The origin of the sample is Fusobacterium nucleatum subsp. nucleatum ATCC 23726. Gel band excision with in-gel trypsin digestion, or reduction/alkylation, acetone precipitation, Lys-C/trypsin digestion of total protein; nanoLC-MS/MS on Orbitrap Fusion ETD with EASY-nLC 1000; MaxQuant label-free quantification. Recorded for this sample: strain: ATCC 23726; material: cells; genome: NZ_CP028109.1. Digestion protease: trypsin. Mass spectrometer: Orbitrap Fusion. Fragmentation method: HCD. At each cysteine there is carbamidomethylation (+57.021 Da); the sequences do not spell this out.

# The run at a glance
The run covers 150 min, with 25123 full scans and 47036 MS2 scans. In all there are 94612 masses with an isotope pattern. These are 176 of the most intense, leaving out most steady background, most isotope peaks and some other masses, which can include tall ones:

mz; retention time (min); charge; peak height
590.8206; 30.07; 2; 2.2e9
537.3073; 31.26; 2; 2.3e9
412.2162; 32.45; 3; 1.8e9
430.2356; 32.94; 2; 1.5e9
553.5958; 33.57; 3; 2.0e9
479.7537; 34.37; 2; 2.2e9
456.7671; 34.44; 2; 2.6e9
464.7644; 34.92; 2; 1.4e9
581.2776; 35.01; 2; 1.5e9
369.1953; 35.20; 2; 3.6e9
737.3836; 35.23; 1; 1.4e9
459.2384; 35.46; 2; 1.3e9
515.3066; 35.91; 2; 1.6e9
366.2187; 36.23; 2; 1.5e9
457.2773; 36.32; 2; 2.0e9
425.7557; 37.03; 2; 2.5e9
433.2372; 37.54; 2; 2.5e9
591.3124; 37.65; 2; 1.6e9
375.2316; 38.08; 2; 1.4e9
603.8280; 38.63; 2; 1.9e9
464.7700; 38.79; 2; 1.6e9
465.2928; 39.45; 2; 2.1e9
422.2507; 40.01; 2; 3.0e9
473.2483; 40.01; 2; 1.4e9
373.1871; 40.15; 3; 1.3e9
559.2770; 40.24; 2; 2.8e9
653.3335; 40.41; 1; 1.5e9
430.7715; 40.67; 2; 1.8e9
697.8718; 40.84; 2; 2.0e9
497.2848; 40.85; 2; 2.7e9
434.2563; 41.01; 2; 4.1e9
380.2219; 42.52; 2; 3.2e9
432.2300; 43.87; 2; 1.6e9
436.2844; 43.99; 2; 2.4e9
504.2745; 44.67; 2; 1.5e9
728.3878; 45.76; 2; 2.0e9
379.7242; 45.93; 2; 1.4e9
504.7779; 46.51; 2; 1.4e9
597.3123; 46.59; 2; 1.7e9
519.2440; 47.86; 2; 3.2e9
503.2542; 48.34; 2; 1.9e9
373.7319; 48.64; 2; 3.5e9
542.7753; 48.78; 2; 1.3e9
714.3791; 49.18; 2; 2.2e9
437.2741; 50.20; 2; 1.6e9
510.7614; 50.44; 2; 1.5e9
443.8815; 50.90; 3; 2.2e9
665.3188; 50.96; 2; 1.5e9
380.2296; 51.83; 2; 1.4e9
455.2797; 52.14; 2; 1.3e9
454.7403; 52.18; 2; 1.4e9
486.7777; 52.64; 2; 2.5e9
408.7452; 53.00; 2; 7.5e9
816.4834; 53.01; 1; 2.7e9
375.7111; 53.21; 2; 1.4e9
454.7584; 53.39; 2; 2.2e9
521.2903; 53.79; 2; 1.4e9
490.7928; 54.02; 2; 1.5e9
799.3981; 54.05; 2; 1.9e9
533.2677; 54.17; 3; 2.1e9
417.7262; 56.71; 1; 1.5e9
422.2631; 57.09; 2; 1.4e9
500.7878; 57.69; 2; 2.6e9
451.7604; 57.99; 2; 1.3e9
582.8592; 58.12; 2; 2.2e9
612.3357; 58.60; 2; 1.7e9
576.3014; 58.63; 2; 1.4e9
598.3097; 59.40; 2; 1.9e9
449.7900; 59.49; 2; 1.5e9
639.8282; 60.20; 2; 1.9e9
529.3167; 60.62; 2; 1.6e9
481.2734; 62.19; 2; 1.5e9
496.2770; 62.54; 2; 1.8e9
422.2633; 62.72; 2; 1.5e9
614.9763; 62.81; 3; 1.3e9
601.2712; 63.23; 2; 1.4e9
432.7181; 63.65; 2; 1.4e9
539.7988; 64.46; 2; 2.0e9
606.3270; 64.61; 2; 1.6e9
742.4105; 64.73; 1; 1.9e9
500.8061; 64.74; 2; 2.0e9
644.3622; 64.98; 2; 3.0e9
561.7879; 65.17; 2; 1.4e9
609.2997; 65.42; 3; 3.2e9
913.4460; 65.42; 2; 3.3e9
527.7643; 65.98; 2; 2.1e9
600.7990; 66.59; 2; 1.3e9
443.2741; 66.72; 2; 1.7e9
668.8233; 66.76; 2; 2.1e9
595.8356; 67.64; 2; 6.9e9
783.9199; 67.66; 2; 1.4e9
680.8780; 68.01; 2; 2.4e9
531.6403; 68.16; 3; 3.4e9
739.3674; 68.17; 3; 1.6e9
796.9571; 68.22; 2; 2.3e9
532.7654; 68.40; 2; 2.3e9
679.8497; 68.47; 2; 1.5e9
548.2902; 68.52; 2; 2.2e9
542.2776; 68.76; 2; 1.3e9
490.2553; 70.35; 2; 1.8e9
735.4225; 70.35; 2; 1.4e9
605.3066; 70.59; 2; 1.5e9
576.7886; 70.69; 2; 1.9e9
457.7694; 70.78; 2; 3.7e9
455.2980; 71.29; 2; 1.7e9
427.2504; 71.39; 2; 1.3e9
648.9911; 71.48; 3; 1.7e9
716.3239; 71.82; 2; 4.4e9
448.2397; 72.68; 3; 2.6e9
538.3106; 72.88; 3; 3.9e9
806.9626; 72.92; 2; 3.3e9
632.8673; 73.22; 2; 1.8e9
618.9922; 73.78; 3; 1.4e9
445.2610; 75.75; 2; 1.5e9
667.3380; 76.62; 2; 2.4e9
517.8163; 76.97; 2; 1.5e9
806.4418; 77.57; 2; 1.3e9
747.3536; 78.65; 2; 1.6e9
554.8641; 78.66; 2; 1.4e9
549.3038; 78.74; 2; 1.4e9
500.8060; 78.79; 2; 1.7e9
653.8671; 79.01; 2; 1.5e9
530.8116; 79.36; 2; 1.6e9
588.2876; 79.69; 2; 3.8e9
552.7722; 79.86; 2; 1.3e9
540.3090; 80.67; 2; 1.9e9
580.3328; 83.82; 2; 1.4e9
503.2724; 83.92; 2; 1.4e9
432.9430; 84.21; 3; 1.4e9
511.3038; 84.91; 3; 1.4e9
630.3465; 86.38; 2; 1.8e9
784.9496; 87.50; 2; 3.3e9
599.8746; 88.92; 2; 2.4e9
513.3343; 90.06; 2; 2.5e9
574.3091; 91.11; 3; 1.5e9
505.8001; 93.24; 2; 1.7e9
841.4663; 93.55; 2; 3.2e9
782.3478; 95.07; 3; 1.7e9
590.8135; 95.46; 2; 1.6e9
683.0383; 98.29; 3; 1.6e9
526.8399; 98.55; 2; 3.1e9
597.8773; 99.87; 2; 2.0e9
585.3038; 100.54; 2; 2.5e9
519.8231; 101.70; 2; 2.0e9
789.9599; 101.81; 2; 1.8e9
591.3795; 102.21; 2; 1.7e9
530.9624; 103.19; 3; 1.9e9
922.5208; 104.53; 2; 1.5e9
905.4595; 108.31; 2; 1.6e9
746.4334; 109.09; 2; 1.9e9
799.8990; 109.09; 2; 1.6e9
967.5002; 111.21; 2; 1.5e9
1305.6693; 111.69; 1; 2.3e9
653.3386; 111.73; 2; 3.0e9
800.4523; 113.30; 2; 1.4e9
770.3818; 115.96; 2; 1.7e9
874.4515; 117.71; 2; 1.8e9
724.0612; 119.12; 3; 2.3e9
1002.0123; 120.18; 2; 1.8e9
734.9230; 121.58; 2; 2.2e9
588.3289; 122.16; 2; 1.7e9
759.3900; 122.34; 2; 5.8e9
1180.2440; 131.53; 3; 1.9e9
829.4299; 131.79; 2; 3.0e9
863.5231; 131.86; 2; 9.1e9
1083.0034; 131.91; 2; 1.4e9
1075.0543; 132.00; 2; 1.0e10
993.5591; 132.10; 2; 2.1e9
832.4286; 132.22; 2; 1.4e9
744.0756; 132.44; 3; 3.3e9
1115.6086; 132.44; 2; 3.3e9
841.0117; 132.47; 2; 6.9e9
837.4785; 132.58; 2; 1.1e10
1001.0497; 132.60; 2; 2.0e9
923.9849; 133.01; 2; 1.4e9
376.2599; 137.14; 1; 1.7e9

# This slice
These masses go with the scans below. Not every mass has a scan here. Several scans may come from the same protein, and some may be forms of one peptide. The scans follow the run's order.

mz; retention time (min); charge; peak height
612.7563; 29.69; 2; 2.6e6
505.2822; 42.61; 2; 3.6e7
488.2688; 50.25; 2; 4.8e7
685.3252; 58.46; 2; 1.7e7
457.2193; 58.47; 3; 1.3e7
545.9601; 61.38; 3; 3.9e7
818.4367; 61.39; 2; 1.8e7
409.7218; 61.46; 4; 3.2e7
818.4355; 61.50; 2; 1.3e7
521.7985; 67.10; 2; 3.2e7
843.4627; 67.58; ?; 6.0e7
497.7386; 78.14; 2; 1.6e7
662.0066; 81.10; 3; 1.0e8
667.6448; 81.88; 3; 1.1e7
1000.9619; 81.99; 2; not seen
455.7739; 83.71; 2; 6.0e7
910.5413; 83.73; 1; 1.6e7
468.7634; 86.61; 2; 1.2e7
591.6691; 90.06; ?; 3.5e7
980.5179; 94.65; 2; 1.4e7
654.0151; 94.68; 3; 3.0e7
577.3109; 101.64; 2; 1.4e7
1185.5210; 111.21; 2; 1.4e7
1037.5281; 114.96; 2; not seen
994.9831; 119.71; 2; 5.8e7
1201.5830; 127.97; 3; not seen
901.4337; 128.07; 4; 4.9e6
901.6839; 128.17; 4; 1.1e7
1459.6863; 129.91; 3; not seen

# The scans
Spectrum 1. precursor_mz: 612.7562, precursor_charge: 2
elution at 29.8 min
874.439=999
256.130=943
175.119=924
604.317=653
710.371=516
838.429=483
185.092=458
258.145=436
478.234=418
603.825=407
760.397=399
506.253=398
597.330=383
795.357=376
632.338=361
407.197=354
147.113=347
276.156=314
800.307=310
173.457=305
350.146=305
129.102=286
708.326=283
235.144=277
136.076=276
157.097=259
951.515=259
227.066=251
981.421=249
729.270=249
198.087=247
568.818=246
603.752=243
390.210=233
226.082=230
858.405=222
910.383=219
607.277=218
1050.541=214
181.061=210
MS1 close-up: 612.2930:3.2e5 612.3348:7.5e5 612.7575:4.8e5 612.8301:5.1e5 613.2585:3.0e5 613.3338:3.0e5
Proposed peptide: QDADSTEAMEK
Certainty: very strong, 99%
Source protein: ABC transporter, solute-binding protein (potD, D5RAM6)
Peak annotations: 129.102 [y1-H2O] | 147.113 [y1] | 226.082 [b2-H2O] | 227.066 [b2-NH3] | 258.145 [y2-H2O] | 276.156 [y2] | 407.197 [y3] | 478.234 [y4] | 603.752 [p-H2O++] | 607.277 [y5] | 708.326 [y6] | 729.270 [b7-H2O] | 795.357 [y7] | 800.307 [b8-H2O] | 910.383 [y8] | 981.421 [y9]

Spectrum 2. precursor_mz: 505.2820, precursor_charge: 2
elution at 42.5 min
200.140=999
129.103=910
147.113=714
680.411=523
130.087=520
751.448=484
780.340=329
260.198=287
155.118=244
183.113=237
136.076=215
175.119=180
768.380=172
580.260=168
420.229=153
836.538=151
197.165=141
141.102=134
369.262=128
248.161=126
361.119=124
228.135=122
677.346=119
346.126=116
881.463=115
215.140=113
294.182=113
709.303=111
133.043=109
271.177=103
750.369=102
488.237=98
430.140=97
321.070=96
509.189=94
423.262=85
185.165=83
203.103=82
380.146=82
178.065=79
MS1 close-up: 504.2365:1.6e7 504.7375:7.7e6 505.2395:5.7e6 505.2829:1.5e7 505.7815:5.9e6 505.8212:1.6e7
Proposed peptide: KIETDYIK
Certainty: very strong, 99%
Source protein: UDP-2,4-diacetamido-2,4, 6-trideoxy-beta-L-altropyranose hydrolase (HMPREF0397_1944, D5RFF9)
Peak annotations: 129.103 [y1-H2O] | 130.087 [y1-NH3] | 136.076 [Imm-Y] | 147.113 [y1] | 260.198 [y2] | 346.126 [int ETD] | 380.146 [int TDY] | 423.262 [y3] | 509.189 [int ETDY] | 750.369 [b6] | 768.380 [y6] | 881.463 [y7]
Probable second peptide in the scan: NIAECCLK, 2+, precursor 504.24. Ions: 228.135 [b2] | 420.229 [y3] | 580.260 [y4] | 709.303 [y5] | 780.340 [y6]

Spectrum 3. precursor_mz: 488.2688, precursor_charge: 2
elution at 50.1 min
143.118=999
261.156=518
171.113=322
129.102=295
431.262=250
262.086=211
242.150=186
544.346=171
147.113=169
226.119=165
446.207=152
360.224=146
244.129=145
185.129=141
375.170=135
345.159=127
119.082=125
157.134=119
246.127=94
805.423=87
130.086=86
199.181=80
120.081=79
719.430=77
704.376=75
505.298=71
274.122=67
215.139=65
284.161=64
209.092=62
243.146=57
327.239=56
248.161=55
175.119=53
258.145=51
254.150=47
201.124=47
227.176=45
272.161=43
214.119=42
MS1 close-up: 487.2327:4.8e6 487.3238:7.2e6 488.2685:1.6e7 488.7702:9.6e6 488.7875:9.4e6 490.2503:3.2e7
Proposed peptide: GITCIAVNK
Certainty: very strong, 99%
Source protein: ABC transporter, solute-binding protein (potD, D5RAM6)
Peak annotations: 129.102 [y1-H2O] | 130.086 [y1-NH3] | 143.118 [a2] | 147.113 [y1] | 157.134 [int IA-CO] | 171.113 [b2] | 185.129 [int IA] | 214.119 [int VN] | 215.139 [int IT] | 243.146 [y2-H2O] | 244.129 [y2-NH3] | 246.127 [int CI-CO] | 254.150 [b3-H2O] | 261.156 [y2] | 262.086 [int TC] | 272.161 [b3] | 274.122 [int CI] | 345.159 [int CIA] | 360.224 [y3] | 375.170 [int ITC] | 431.262 [y4] | 446.207 [int TCIA] | 544.346 [y5] | 704.376 [y6] | 805.423 [y7]

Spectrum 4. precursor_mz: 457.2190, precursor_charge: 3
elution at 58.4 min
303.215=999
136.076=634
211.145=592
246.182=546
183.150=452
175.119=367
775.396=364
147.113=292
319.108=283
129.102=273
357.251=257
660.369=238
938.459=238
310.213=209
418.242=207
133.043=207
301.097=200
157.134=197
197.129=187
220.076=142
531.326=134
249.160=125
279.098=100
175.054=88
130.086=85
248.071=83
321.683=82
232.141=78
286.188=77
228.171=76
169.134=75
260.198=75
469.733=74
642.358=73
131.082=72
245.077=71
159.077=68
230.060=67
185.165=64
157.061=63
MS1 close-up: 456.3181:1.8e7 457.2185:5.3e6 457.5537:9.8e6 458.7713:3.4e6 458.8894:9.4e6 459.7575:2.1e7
Proposed peptide: CSALYDEIDKR
Certainty: very strong, 99%
Source protein: UDP-2,4-diacetamido-2,4, 6-trideoxy-beta-L-altropyranose hydrolase (HMPREF0397_1944, D5RFF9)
Peak annotations: 131.082 [int SA-CO] | 133.043 [a1] | 136.076 [Imm-Y] | 159.077 [int SA] | 175.119 [y1] | 220.076 [a2] | 230.060 [b2-H2O] | 245.077 [int DE] | 248.071 [b2] | 279.098 [int YD] | 286.188 [y2-NH3] | 301.097 [b3-H2O] | 303.215 [y2] | 319.108 [b3] | 321.683 [y5-H2O++] | 418.242 [y3] | 469.733 [y7++] | 531.326 [y4] | 642.358 [y5-H2O] | 660.369 [y5] | 775.396 [y6] | 938.459 [y7]

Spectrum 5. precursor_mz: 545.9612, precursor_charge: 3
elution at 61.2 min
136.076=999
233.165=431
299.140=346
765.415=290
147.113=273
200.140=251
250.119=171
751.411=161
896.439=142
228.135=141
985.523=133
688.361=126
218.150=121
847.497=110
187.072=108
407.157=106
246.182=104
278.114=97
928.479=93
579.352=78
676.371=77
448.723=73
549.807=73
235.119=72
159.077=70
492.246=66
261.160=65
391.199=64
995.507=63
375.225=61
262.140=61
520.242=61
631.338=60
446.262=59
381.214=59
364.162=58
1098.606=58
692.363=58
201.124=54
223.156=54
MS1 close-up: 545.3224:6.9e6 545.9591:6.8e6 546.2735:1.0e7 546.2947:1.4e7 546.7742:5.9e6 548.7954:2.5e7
Proposed peptide: FINYIHRPDVYAK
Certainty: very strong, 99%
Source protein: ABC transporter, solute-binding protein (potD, D5RAM6)
Peak annotations: 136.076 [Imm-Y] | 147.113 [y1] | 200.140 [y2-H2O] | 201.124 [y2-NH3] | 218.150 [y2] | 228.135 [int IN] | 233.165 [a2] | 250.119 [int NY-CO] | 261.160 [b2] | 278.114 [int NY] | 381.214 [y3] | 391.199 [int INY] | 549.807 [y9++] | 631.338 [y10++] | 688.361 [y11++] | 692.363 [y6] | 985.523 [y8] | 1098.606 [y9]

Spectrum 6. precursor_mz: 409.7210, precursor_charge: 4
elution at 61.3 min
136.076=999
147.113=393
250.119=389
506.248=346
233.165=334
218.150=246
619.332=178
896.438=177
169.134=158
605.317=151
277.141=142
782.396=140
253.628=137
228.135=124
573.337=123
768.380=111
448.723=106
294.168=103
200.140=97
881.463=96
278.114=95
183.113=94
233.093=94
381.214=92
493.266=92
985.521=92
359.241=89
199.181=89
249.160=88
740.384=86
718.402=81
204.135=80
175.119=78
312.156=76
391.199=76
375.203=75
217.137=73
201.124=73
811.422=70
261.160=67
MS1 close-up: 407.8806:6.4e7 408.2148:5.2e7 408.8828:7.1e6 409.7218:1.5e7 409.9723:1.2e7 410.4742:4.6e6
Same neutral mass as scan 5, in a different charge state and at about the same time. Recurring here: scan 5's b2, y1, y2, y3 and y8.
Proposed peptide: FINYIHRPDVYAK
Certainty: very strong, 99%
Source protein: ABC transporter, solute-binding protein (potD, D5RAM6)
Peak annotations: 136.076 [Imm-Y] | 147.113 [y1] | 200.140 [y2-H2O] | 201.124 [y2-NH3] | 218.150 [y2] | 228.135 [int IN] | 233.165 [a2] | 250.119 [int NY-CO] | 261.160 [b2] | 278.114 [int NY] | 294.168 [int HR] | 312.156 [int PDV] | 375.203 [b3] | 381.214 [y3] | 391.199 [int INY] | 493.266 [y8++] | 506.248 [int HRPD] | 619.332 [b10-H2O++] | 985.521 [y8]

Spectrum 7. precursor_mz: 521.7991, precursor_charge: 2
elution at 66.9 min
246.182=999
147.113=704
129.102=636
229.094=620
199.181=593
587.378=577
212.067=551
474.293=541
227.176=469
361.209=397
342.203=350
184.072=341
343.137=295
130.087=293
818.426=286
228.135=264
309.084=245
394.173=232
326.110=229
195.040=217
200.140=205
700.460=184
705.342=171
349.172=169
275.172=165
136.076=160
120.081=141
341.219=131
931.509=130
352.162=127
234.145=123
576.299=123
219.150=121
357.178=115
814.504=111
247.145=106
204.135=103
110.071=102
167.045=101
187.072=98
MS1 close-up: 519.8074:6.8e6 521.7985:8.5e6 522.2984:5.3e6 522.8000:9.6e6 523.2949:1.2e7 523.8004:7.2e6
Proposed peptide: NNNIILDVK
Certainty: very strong, 99%
Source protein: UDP-2,4-diacetamido-2,4, 6-trideoxy-beta-L-altropyranose hydrolase (HMPREF0397_1944, D5RFF9)
Peak annotations: 129.102 [y1-H2O] | 130.087 [y1-NH3] | 147.113 [y1] | 199.181 [int II-CO] | 200.140 [int NI-CO] | 212.067 [b2-NH3] | 227.176 [int II] | 228.135 [int NI] | 229.094 [b2] | 246.182 [y2] | 326.110 [b3-NH3] | 341.219 [int NII] | 342.203 [int ILD] | 343.137 [b3] | 361.209 [y3] | 474.293 [y4] | 587.378 [y5] | 700.460 [y6] | 814.504 [y7]

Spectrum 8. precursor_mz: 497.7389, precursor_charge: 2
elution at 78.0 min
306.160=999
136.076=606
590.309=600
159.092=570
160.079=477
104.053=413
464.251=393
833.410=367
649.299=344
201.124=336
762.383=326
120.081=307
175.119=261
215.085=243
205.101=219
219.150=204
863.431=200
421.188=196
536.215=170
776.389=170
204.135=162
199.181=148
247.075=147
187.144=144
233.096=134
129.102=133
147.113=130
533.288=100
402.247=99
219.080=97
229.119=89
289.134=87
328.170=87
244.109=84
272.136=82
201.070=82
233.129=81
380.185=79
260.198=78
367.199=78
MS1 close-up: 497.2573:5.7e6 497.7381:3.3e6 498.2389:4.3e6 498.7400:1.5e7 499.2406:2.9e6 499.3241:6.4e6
Proposed peptide: MTLLDDMR
Certainty: very strong, 99%
Source protein: ABC transporter, solute-binding protein (potD, D5RAM6)
Peak annotations: 104.053 [Imm-M] | 175.119 [y1] | 205.101 [a2] | 215.085 [b2-H2O] | 233.096 [b2] | 289.134 [y2-NH3] | 306.160 [y2] | 328.170 [b3-H2O] | 421.188 [y3] | 536.215 [y4] | 649.299 [y5] | 762.383 [y6] | 863.431 [y7]

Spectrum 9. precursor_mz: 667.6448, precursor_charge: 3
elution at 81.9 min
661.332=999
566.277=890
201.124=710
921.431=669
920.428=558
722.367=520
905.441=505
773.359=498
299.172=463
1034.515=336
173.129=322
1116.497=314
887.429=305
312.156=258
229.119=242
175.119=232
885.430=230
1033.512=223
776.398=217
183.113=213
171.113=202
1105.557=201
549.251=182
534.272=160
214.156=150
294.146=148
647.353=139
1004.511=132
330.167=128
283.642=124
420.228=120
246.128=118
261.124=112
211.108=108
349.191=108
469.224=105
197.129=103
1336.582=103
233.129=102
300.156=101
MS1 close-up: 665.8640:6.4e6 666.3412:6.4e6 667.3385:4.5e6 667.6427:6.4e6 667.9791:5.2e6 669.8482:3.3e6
Proposed peptide: LREFDPENDYGVPYMR
Certainty: very strong, 99%
Source protein: ABC transporter, solute-binding protein (potD, D5RAM6)
Peak annotations: 175.119 [y1] | 283.642 [y4++] | 469.224 [y3] | 549.251 [y4-NH3] | 566.277 [y4] | 661.332 [b5] | 722.367 [y6] | 885.430 [y7] | 887.429 [b7] | 1116.497 [b9] | 1336.582 [b11]

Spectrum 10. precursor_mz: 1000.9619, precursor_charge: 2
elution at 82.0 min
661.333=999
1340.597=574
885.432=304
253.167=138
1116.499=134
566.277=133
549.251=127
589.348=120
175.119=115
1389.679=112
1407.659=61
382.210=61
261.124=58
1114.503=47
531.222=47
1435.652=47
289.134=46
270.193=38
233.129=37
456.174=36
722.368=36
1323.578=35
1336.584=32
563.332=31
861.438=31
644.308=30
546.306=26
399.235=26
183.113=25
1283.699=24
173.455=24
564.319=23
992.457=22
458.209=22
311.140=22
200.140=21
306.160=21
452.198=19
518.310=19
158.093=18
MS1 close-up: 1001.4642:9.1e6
The same neutral mass as scan 9, at another charge and at about the same time. The peaks in common include that scan's b5, b9, b11, y1, y4, y6 and y7.
Proposed peptide: LREFDPENDYGVPYMR
Certainty: very strong, 99%
Source protein: ABC transporter, solute-binding protein (potD, D5RAM6)
Peak annotations: 158.093 [y1-NH3] | 175.119 [y1] | 233.129 [int PY-CO] | 253.167 [b2-NH3] | 261.124 [int PY] | 270.193 [b2] | 289.134 [y2-NH3] | 306.160 [y2] | 382.210 [b3-NH3] | 399.235 [b3] | 452.198 [y3-NH3] | 456.174 [int DPEN] | 518.310 [a4] | 546.306 [b4] | 549.251 [y4-NH3] | 566.277 [y4] | 644.308 [b5-NH3] | 661.333 [b5] | 722.368 [y6] | 885.432 [y7] | 992.457 [p-NH3++] | 1114.503 [y9] | 1116.499 [b9] | 1323.578 [y11-NH3] | 1336.584 [b11] | 1340.597 [y11] | 1407.659 [a12] | 1435.652 [b12]

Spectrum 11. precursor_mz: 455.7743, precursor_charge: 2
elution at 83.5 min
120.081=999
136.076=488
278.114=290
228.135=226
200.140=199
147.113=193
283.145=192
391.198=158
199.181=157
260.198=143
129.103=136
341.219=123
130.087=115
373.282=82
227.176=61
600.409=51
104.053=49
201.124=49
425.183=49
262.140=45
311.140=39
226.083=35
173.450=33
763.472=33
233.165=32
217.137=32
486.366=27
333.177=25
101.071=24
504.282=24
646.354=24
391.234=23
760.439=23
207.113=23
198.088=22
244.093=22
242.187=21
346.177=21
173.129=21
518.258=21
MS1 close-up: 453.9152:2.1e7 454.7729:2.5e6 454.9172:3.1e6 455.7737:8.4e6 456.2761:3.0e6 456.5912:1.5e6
Proposed peptide: FYNIILK
Certainty: very strong, 99%
Source protein: UDP-2,4-diacetamido-2,4, 6-trideoxy-beta-L-altropyranose hydrolase (HMPREF0397_1944, D5RFF9)
Peak annotations: 120.081 [Imm-F] | 129.103 [y1-H2O] | 130.087 [y1-NH3] | 136.076 [Imm-Y] | 147.113 [y1] | 199.181 [int II-CO] | 200.140 [int NI-CO] | 227.176 [int II] | 228.135 [int NI] | 242.187 [y2-H2O] | 260.198 [y2] | 278.114 [int YN] | 283.145 [a2] | 311.140 [b2] | 341.219 [int NII] | 373.282 [y3] | 391.198 [int YNI] | 425.183 [b3] | 486.366 [y4] | 504.282 [int YNII] | 600.409 [y5] | 763.472 [y6]

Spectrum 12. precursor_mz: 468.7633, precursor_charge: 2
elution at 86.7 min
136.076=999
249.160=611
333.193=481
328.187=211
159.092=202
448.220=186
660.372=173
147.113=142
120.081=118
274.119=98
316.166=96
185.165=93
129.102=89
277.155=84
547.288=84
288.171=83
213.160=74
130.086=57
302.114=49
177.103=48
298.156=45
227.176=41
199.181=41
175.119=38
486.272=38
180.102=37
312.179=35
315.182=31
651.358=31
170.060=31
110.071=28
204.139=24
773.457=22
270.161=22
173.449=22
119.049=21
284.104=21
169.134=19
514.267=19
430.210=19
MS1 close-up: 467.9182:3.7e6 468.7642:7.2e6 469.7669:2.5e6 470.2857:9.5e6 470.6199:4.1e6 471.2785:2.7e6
Proposed peptide: YILVDWK
Certainty: very strong, 99%
Source protein: UDP-2,4-diacetamido-2,4, 6-trideoxy-beta-L-altropyranose hydrolase (HMPREF0397_1944, D5RFF9)
Peak annotations: 129.102 [y1-H2O] | 130.086 [y1-NH3] | 136.076 [Imm-Y] | 147.113 [y1] | 159.092 [Imm-W] | 185.165 [int LV-CO] | 199.181 [int IL-CO] | 213.160 [int LV] | 227.176 [int IL] | 249.160 [a2] | 274.119 [int DW-CO] | 277.155 [b2] | 302.114 [int DW] | 315.182 [y2-H2O] | 316.166 [y2-NH3] | 328.187 [int LVD] | 333.193 [y2] | 430.210 [y3-H2O] | 448.220 [y3] | 514.267 [int LVDW] | 547.288 [y4] | 660.372 [y5] | 773.457 [y6]

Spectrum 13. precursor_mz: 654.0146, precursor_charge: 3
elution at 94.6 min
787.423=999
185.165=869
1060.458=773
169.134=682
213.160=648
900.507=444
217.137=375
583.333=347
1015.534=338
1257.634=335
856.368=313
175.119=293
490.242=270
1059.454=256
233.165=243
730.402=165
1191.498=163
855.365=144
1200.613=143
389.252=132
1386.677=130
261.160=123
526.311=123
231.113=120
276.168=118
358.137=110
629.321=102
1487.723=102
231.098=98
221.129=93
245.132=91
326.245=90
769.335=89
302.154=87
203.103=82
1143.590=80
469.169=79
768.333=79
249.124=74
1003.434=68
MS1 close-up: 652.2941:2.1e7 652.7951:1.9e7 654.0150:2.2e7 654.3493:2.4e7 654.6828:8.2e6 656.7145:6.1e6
Proposed peptide: VIIFTEGGQDIGFGHLTR
Certainty: very strong, 99%
Source protein: UDP-2,4-diacetamido-2,4, 6-trideoxy-beta-L-altropyranose hydrolase (HMPREF0397_1944, D5RFF9)
Peak annotations: 175.119 [y1] | 185.165 [a2] | 203.103 [int TE-CO] | 213.160 [b2] | 221.129 [int FT-CO] | 231.098 [int TE] | 231.113 [int FT-H2O] | 233.165 [int IF-CO] | 249.124 [int FT] | 261.160 [int IF] | 276.168 [y2] | 326.245 [b3] | 358.137 [int GGQD] | 389.252 [y3] | 526.311 [y4] | 583.333 [y5] | 629.321 [y12++] | 730.402 [y6] | 787.423 [y7] | 900.507 [y8] | 1015.534 [y9] | 1143.590 [y10] | 1200.613 [y11] | 1257.634 [y12] | 1386.677 [y13] | 1487.723 [y14]

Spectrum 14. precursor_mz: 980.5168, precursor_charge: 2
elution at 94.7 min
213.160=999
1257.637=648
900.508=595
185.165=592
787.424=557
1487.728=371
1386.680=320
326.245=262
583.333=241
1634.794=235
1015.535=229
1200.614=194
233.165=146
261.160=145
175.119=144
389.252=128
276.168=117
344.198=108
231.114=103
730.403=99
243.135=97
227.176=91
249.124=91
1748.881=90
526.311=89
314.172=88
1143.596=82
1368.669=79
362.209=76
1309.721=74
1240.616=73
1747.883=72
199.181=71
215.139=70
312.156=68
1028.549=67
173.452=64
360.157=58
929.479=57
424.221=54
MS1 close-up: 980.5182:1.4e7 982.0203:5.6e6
Same neutral mass as scan 13, in a different charge state and at about the same time. The peaks in common include scan 13's y7, y8, y9, y10, y11, y12, y13 and y14.
Proposed peptide: VIIFTEGGQDIGFGHLTR
Certainty: very strong, 99%
Source protein: UDP-2,4-diacetamido-2,4, 6-trideoxy-beta-L-altropyranose hydrolase (HMPREF0397_1944, D5RFF9)
Peak annotations: 175.119 [y1] | 185.165 [a2] | 199.181 [int II-CO] | 213.160 [b2] | 215.139 [int LT] | 227.176 [int II] | 231.114 [int FT-H2O] | 233.165 [int IF-CO] | 249.124 [int FT] | 261.160 [int IF] | 276.168 [y2] | 326.245 [b3] | 344.198 [int IFT-H2O] | 362.209 [int IFT] | 389.252 [y3] | 526.311 [y4] | 583.333 [y5] | 730.403 [y6] | 787.424 [y7] | 900.508 [y8] | 1015.535 [y9] | 1143.596 [y10] | 1200.614 [y11] | 1240.616 [y12-NH3] | 1257.637 [y12] | 1368.669 [y13-H2O] | 1386.680 [y13] | 1487.728 [y14] | 1634.794 [y15] | 1747.883 [y16] | 1748.881 [y16 isotope]

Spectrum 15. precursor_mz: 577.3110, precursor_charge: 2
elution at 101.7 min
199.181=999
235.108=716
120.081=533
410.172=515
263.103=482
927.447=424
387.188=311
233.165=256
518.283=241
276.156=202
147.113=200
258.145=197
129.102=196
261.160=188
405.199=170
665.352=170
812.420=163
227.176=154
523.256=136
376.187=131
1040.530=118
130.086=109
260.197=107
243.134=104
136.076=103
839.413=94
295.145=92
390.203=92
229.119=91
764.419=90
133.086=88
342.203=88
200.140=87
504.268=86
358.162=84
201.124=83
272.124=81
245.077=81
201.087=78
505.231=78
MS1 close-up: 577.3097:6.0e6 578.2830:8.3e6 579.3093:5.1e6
Proposed peptide: IIDFFLEEK
Certainty: very strong, 99%
Source protein: UDP-2,4-diacetamido-2,4, 6-trideoxy-beta-L-altropyranose hydrolase (HMPREF0397_1944, D5RFF9)
Peak annotations: 120.081 [Imm-F] | 129.102 [y1-H2O] | 130.086 [y1-NH3] | 147.113 [y1] | 199.181 [a2] | 201.124 [int ID-CO] | 227.176 [b2] | 229.119 [int ID] | 233.165 [int FL-CO] | 235.108 [int DF-CO] | 243.134 [int LE] | 258.145 [y2-H2O] | 261.160 [int FL] | 263.103 [int DF] | 276.156 [y2] | 295.145 [int FF] | 342.203 [b3] | 376.187 [int IDF] | 387.188 [y3-H2O] | 390.203 [int FLE] | 405.199 [y3] | 410.172 [int DFF] | 518.283 [y4] | 523.256 [int IDFF] | 665.352 [y5] | 812.420 [y6] | 927.447 [y7] | 1040.530 [y8]

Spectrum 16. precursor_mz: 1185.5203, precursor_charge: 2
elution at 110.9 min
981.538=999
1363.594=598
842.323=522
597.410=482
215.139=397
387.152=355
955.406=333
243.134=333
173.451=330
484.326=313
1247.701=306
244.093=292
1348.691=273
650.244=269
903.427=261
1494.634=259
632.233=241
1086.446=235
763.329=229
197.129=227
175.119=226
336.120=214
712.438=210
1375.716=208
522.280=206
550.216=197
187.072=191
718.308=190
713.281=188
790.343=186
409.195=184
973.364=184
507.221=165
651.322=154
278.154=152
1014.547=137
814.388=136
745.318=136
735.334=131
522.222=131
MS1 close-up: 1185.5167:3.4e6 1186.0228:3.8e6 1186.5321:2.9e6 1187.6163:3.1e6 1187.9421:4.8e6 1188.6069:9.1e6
Proposed peptide: AGGEGYDIIMPSSDYYEIMMK
Certainty: strong, 90%
Source protein: ABC transporter, solute-binding protein (potD, D5RAM6)
Peak annotations: 244.093 [int GGE] | 278.154 [y2] | 336.120 [int GYD] | 387.152 [int PSSD] | 409.195 [y3] | 522.280 [y4] | 550.216 [int PSSDY] | 632.233 [b7-H2O] | 650.244 [b7] | 651.322 [y5] | 713.281 [int PSSDYY] | 735.334 [a8] | 745.318 [b8-H2O] | 763.329 [b8] | 814.388 [y6] | 1363.594 [y11] | 1494.634 [y12]

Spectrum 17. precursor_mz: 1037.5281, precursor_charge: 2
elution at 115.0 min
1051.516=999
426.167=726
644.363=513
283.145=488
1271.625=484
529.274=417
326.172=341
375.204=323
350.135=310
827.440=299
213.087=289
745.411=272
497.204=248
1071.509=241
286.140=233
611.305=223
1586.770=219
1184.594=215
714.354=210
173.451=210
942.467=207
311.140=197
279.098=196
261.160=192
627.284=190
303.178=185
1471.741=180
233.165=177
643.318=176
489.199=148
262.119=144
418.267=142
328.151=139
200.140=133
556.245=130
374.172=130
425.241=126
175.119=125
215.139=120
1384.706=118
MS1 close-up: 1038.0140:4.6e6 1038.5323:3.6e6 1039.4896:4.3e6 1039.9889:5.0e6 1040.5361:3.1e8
Proposed peptide: IFNIDSLSLEDIANPEQR
Certainty: very strong, 99%
Source protein: Magnesium transport protein CorA (corA, D5R9W7)
Peak annotations: 175.119 [y1] | 233.165 [a2] | 261.160 [b2] | 303.178 [y2] | 375.204 [b3] | 529.274 [y4] | 643.318 [y5] | 714.354 [y6] | 827.440 [y7] | 942.467 [y8] | 1071.509 [y9] | 1184.594 [y10] | 1271.625 [y11] | 1384.706 [y12] | 1471.741 [y13] | 1586.770 [y14]

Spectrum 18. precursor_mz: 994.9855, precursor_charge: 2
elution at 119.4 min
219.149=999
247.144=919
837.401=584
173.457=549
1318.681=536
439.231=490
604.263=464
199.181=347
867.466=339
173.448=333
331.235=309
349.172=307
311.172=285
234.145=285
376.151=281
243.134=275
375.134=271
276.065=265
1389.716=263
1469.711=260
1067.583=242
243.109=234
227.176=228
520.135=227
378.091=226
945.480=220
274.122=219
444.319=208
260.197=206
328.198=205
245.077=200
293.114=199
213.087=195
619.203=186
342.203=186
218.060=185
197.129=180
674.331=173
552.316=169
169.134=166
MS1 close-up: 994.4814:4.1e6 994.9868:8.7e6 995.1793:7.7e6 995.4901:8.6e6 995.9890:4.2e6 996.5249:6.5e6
Proposed peptide: FVICGCGQSIYEMLALK
Certainty: strong, 90%
Source protein: UDP-2,4-diacetamido-2,4, 6-trideoxy-beta-L-altropyranose hydrolase (HMPREF0397_1944, D5RFF9)
Peak annotations: 219.149 [a2] | 247.144 [b2] | 260.197 [y2] | 331.235 [y3] | 378.091 [int CGC] | 444.319 [y4] | 867.466 [y7] | 1067.583 [y9] | 1469.711 [y13]
Probable second peptide in the scan: LLDECDVVVPVNQIAPYLHYVNEVGK, 3+, precursor 995.18. Ions: 227.176 [b2] | 342.203 [b3] | 945.480 [y8] | 1318.681 [y11] | 1389.716 [y12]

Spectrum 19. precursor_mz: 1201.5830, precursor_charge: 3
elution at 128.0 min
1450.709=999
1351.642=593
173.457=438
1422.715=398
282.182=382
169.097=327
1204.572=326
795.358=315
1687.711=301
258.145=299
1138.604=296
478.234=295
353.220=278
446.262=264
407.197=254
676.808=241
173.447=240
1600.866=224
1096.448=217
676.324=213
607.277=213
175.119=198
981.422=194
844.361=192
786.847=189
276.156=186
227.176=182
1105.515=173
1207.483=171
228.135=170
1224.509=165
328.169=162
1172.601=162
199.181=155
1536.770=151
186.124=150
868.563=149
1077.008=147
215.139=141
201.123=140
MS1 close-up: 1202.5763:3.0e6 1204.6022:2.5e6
Compared with scan 1, the neutral mass is about 2378.23 Da heavier. Shared peaks include scan 1's y2, y3, y4, y5, y7 and y9.
Proposed peptide: MTLLDDMREVFVPALALN(+0.98)GYKQDADSTEAMEK
Certainty: strong, 90%
Source protein: ABC transporter, solute-binding protein (potD, D5RAM6)
Peak annotations: 169.097 [int PA] | 199.181 [int LL-CO] | 215.139 [int TL] | 227.176 [int LL] | 258.145 [y2-H2O] | 276.156 [y2] | 282.182 [int PAL] | 328.169 [b3-H2O] | 353.220 [int PALA] | 407.197 [y3] | 478.234 [y4] | 607.277 [y5] | 676.324 [b11++] | 676.808 [y12++] | 786.847 [y14++] | 795.358 [y7] | 844.361 [y15++] | 981.422 [y9] | 1077.008 [y20++] | 1096.448 [y10] | 1204.572 [b10] | 1207.483 [y11-NH3] | 1224.509 [y11] | 1351.642 [b11] | 1422.715 [a12] | 1450.709 [b12] | 1687.711 [y15]

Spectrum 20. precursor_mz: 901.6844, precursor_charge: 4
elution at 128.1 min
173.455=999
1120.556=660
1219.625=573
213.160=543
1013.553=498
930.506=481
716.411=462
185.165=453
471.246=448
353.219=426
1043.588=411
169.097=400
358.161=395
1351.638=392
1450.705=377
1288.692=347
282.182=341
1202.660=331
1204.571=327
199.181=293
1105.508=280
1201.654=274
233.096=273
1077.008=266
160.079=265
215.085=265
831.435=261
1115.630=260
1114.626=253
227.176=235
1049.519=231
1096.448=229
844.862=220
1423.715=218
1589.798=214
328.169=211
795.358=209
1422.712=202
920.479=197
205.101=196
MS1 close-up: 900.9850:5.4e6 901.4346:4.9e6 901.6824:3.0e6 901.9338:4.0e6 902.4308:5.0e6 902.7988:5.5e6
Proposed peptide: MTLLDDMREVFVPALALN(+0.98)GYKQDADSTEAMEK as its M+1 isotope
Certainty: weak, 55%
Source protein: ABC transporter, solute-binding protein (potD, D5RAM6), if the peptide is right
Peak annotations: 205.101 [a2] | 215.085 [b2-H2O] | 233.096 [b2] | 282.182 [int PAL] | 328.169 [b3-H2O] | 353.219 [int PALA] | 795.358 [y7] | 1077.008 [y20++] | 1096.448 [y10] | 1105.508 [b9] | 1204.571 [b10] | 1351.638 [b11] | 1422.712 [a12] | 1423.715 [a12 isotope] | 1450.705 [b12]

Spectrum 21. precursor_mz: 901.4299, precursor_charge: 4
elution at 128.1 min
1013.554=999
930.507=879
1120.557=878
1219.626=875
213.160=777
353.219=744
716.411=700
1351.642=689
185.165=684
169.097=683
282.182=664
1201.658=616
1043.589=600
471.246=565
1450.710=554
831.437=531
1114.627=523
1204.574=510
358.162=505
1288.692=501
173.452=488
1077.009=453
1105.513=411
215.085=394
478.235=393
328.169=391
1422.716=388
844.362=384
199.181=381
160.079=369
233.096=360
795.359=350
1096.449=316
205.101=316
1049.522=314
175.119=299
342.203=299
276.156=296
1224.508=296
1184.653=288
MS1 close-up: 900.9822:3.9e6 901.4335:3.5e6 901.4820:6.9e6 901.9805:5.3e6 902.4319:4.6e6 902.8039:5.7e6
The same neutral mass as scan 19, at another charge and at about the same time. The peaks in common include that scan's b12, y2, y4, y7, y10, y11, y15++ and y20++.
Proposed peptide: MTLLDDMREVFVPALALN(+0.98)GYKQDADSTEAMEK
Certainty: moderate, 80%
Source protein: ABC transporter, solute-binding protein (potD, D5RAM6), if the peptide is right
Peak annotations: 205.101 [a2] | 215.085 [b2-H2O] | 233.096 [b2] | 276.156 [y2] | 282.182 [int PAL] | 328.169 [b3-H2O] | 342.203 [int LLD] | 353.219 [int PALA] | 478.235 [y4] | 795.359 [y7] | 844.362 [y15++] | 1077.009 [y20++] | 1096.449 [y10] | 1105.513 [b9] | 1204.574 [b10] | 1224.508 [y11] | 1351.642 [b11] | 1422.716 [a12] | 1450.710 [b12]

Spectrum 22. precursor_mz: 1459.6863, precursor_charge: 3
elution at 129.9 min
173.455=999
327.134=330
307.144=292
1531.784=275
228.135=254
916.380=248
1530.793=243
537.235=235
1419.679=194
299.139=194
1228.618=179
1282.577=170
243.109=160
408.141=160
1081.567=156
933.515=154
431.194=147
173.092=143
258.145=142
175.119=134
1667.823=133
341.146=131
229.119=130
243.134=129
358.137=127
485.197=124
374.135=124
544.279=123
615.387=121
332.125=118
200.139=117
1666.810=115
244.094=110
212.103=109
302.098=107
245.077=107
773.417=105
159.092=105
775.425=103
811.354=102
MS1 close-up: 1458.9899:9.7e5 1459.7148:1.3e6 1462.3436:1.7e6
Proposed peptide: unidentified

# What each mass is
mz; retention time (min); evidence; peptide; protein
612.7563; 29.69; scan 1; QDADSTEAMEK; potD
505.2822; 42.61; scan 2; KIETDYIK; UDP-2,4-diacetamido-2,4, 6-trideoxy-beta-L-altropyranose hydrolase (D5RFF9)
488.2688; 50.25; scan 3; GITCIAVNK; potD
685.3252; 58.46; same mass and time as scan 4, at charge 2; CSALYDEIDKR; UDP-2,4-diacetamido-2,4, 6-trideoxy-beta-L-altropyranose hydrolase (D5RFF9)
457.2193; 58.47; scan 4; CSALYDEIDKR; UDP-2,4-diacetamido-2,4, 6-trideoxy-beta-L-altropyranose hydrolase (D5RFF9)
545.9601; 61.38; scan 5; FINYIHRPDVYAK; potD
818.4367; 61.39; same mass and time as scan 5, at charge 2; FINYIHRPDVYAK; potD
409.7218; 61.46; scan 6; FINYIHRPDVYAK; potD
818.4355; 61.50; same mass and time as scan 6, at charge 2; FINYIHRPDVYAK; potD
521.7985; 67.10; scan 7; NNNIILDVK; UDP-2,4-diacetamido-2,4, 6-trideoxy-beta-L-altropyranose hydrolase (D5RFF9)
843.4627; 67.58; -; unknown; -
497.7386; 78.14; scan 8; MTLLDDMR; potD
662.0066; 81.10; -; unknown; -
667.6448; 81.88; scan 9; LREFDPENDYGVPYMR; potD
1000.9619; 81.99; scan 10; LREFDPENDYGVPYMR; potD
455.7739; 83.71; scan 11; FYNIILK; UDP-2,4-diacetamido-2,4, 6-trideoxy-beta-L-altropyranose hydrolase (D5RFF9)
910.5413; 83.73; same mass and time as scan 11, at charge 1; FYNIILK; UDP-2,4-diacetamido-2,4, 6-trideoxy-beta-L-altropyranose hydrolase (D5RFF9)
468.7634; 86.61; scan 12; YILVDWK; UDP-2,4-diacetamido-2,4, 6-trideoxy-beta-L-altropyranose hydrolase (D5RFF9)
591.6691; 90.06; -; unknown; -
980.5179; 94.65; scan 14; VIIFTEGGQDIGFGHLTR; UDP-2,4-diacetamido-2,4, 6-trideoxy-beta-L-altropyranose hydrolase (D5RFF9)
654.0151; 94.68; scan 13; VIIFTEGGQDIGFGHLTR; UDP-2,4-diacetamido-2,4, 6-trideoxy-beta-L-altropyranose hydrolase (D5RFF9)
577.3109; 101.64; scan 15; IIDFFLEEK; UDP-2,4-diacetamido-2,4, 6-trideoxy-beta-L-altropyranose hydrolase (D5RFF9)
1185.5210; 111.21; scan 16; AGGEGYDIIMPSSDYYEIMMK; potD
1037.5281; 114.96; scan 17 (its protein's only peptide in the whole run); IFNIDSLSLEDIANPEQR; corA (rests on one peptide)
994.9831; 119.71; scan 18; FVICGCGQSIYEMLALK; UDP-2,4-diacetamido-2,4, 6-trideoxy-beta-L-altropyranose hydrolase (D5RFF9)
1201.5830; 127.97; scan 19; MTLLDDMREVFVPALALN(+0.98)GYKQDADSTEAMEK; potD
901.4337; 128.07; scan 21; MTLLDDMREVFVPALALN(+0.98)GYKQDADSTEAMEK (uncertain); potD, if the peptide is right
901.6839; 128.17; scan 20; MTLLDDMREVFVPALALN(+0.98)GYKQDADSTEAMEK as its M+1 isotope (uncertain); potD, if the peptide is right
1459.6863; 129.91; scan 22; unknown; -

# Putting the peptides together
- Scans 1, 3, 5, 6, 8, 9, 10, 16 and 19: 7 peptides of ABC transporter, solute-binding protein (potD, D5RAM6). These scans cover residues 68-88, 114-138, 160-191 and 274-286 of its 342 residues. Scans 20 and 21 may belong here too.
- Scans 2, 4, 7, 11, 12, 13, 14, 15 and 18: 8 peptides of UDP-2,4-diacetamido-2,4, 6-trideoxy-beta-L-altropyranose hydrolase (HMPREF0397_1944, D5RFF9). These scans cover residues 6-34, 56-62, 201-208, 227-243, 281-287, 294-302 and 307-315 of its 315 residues.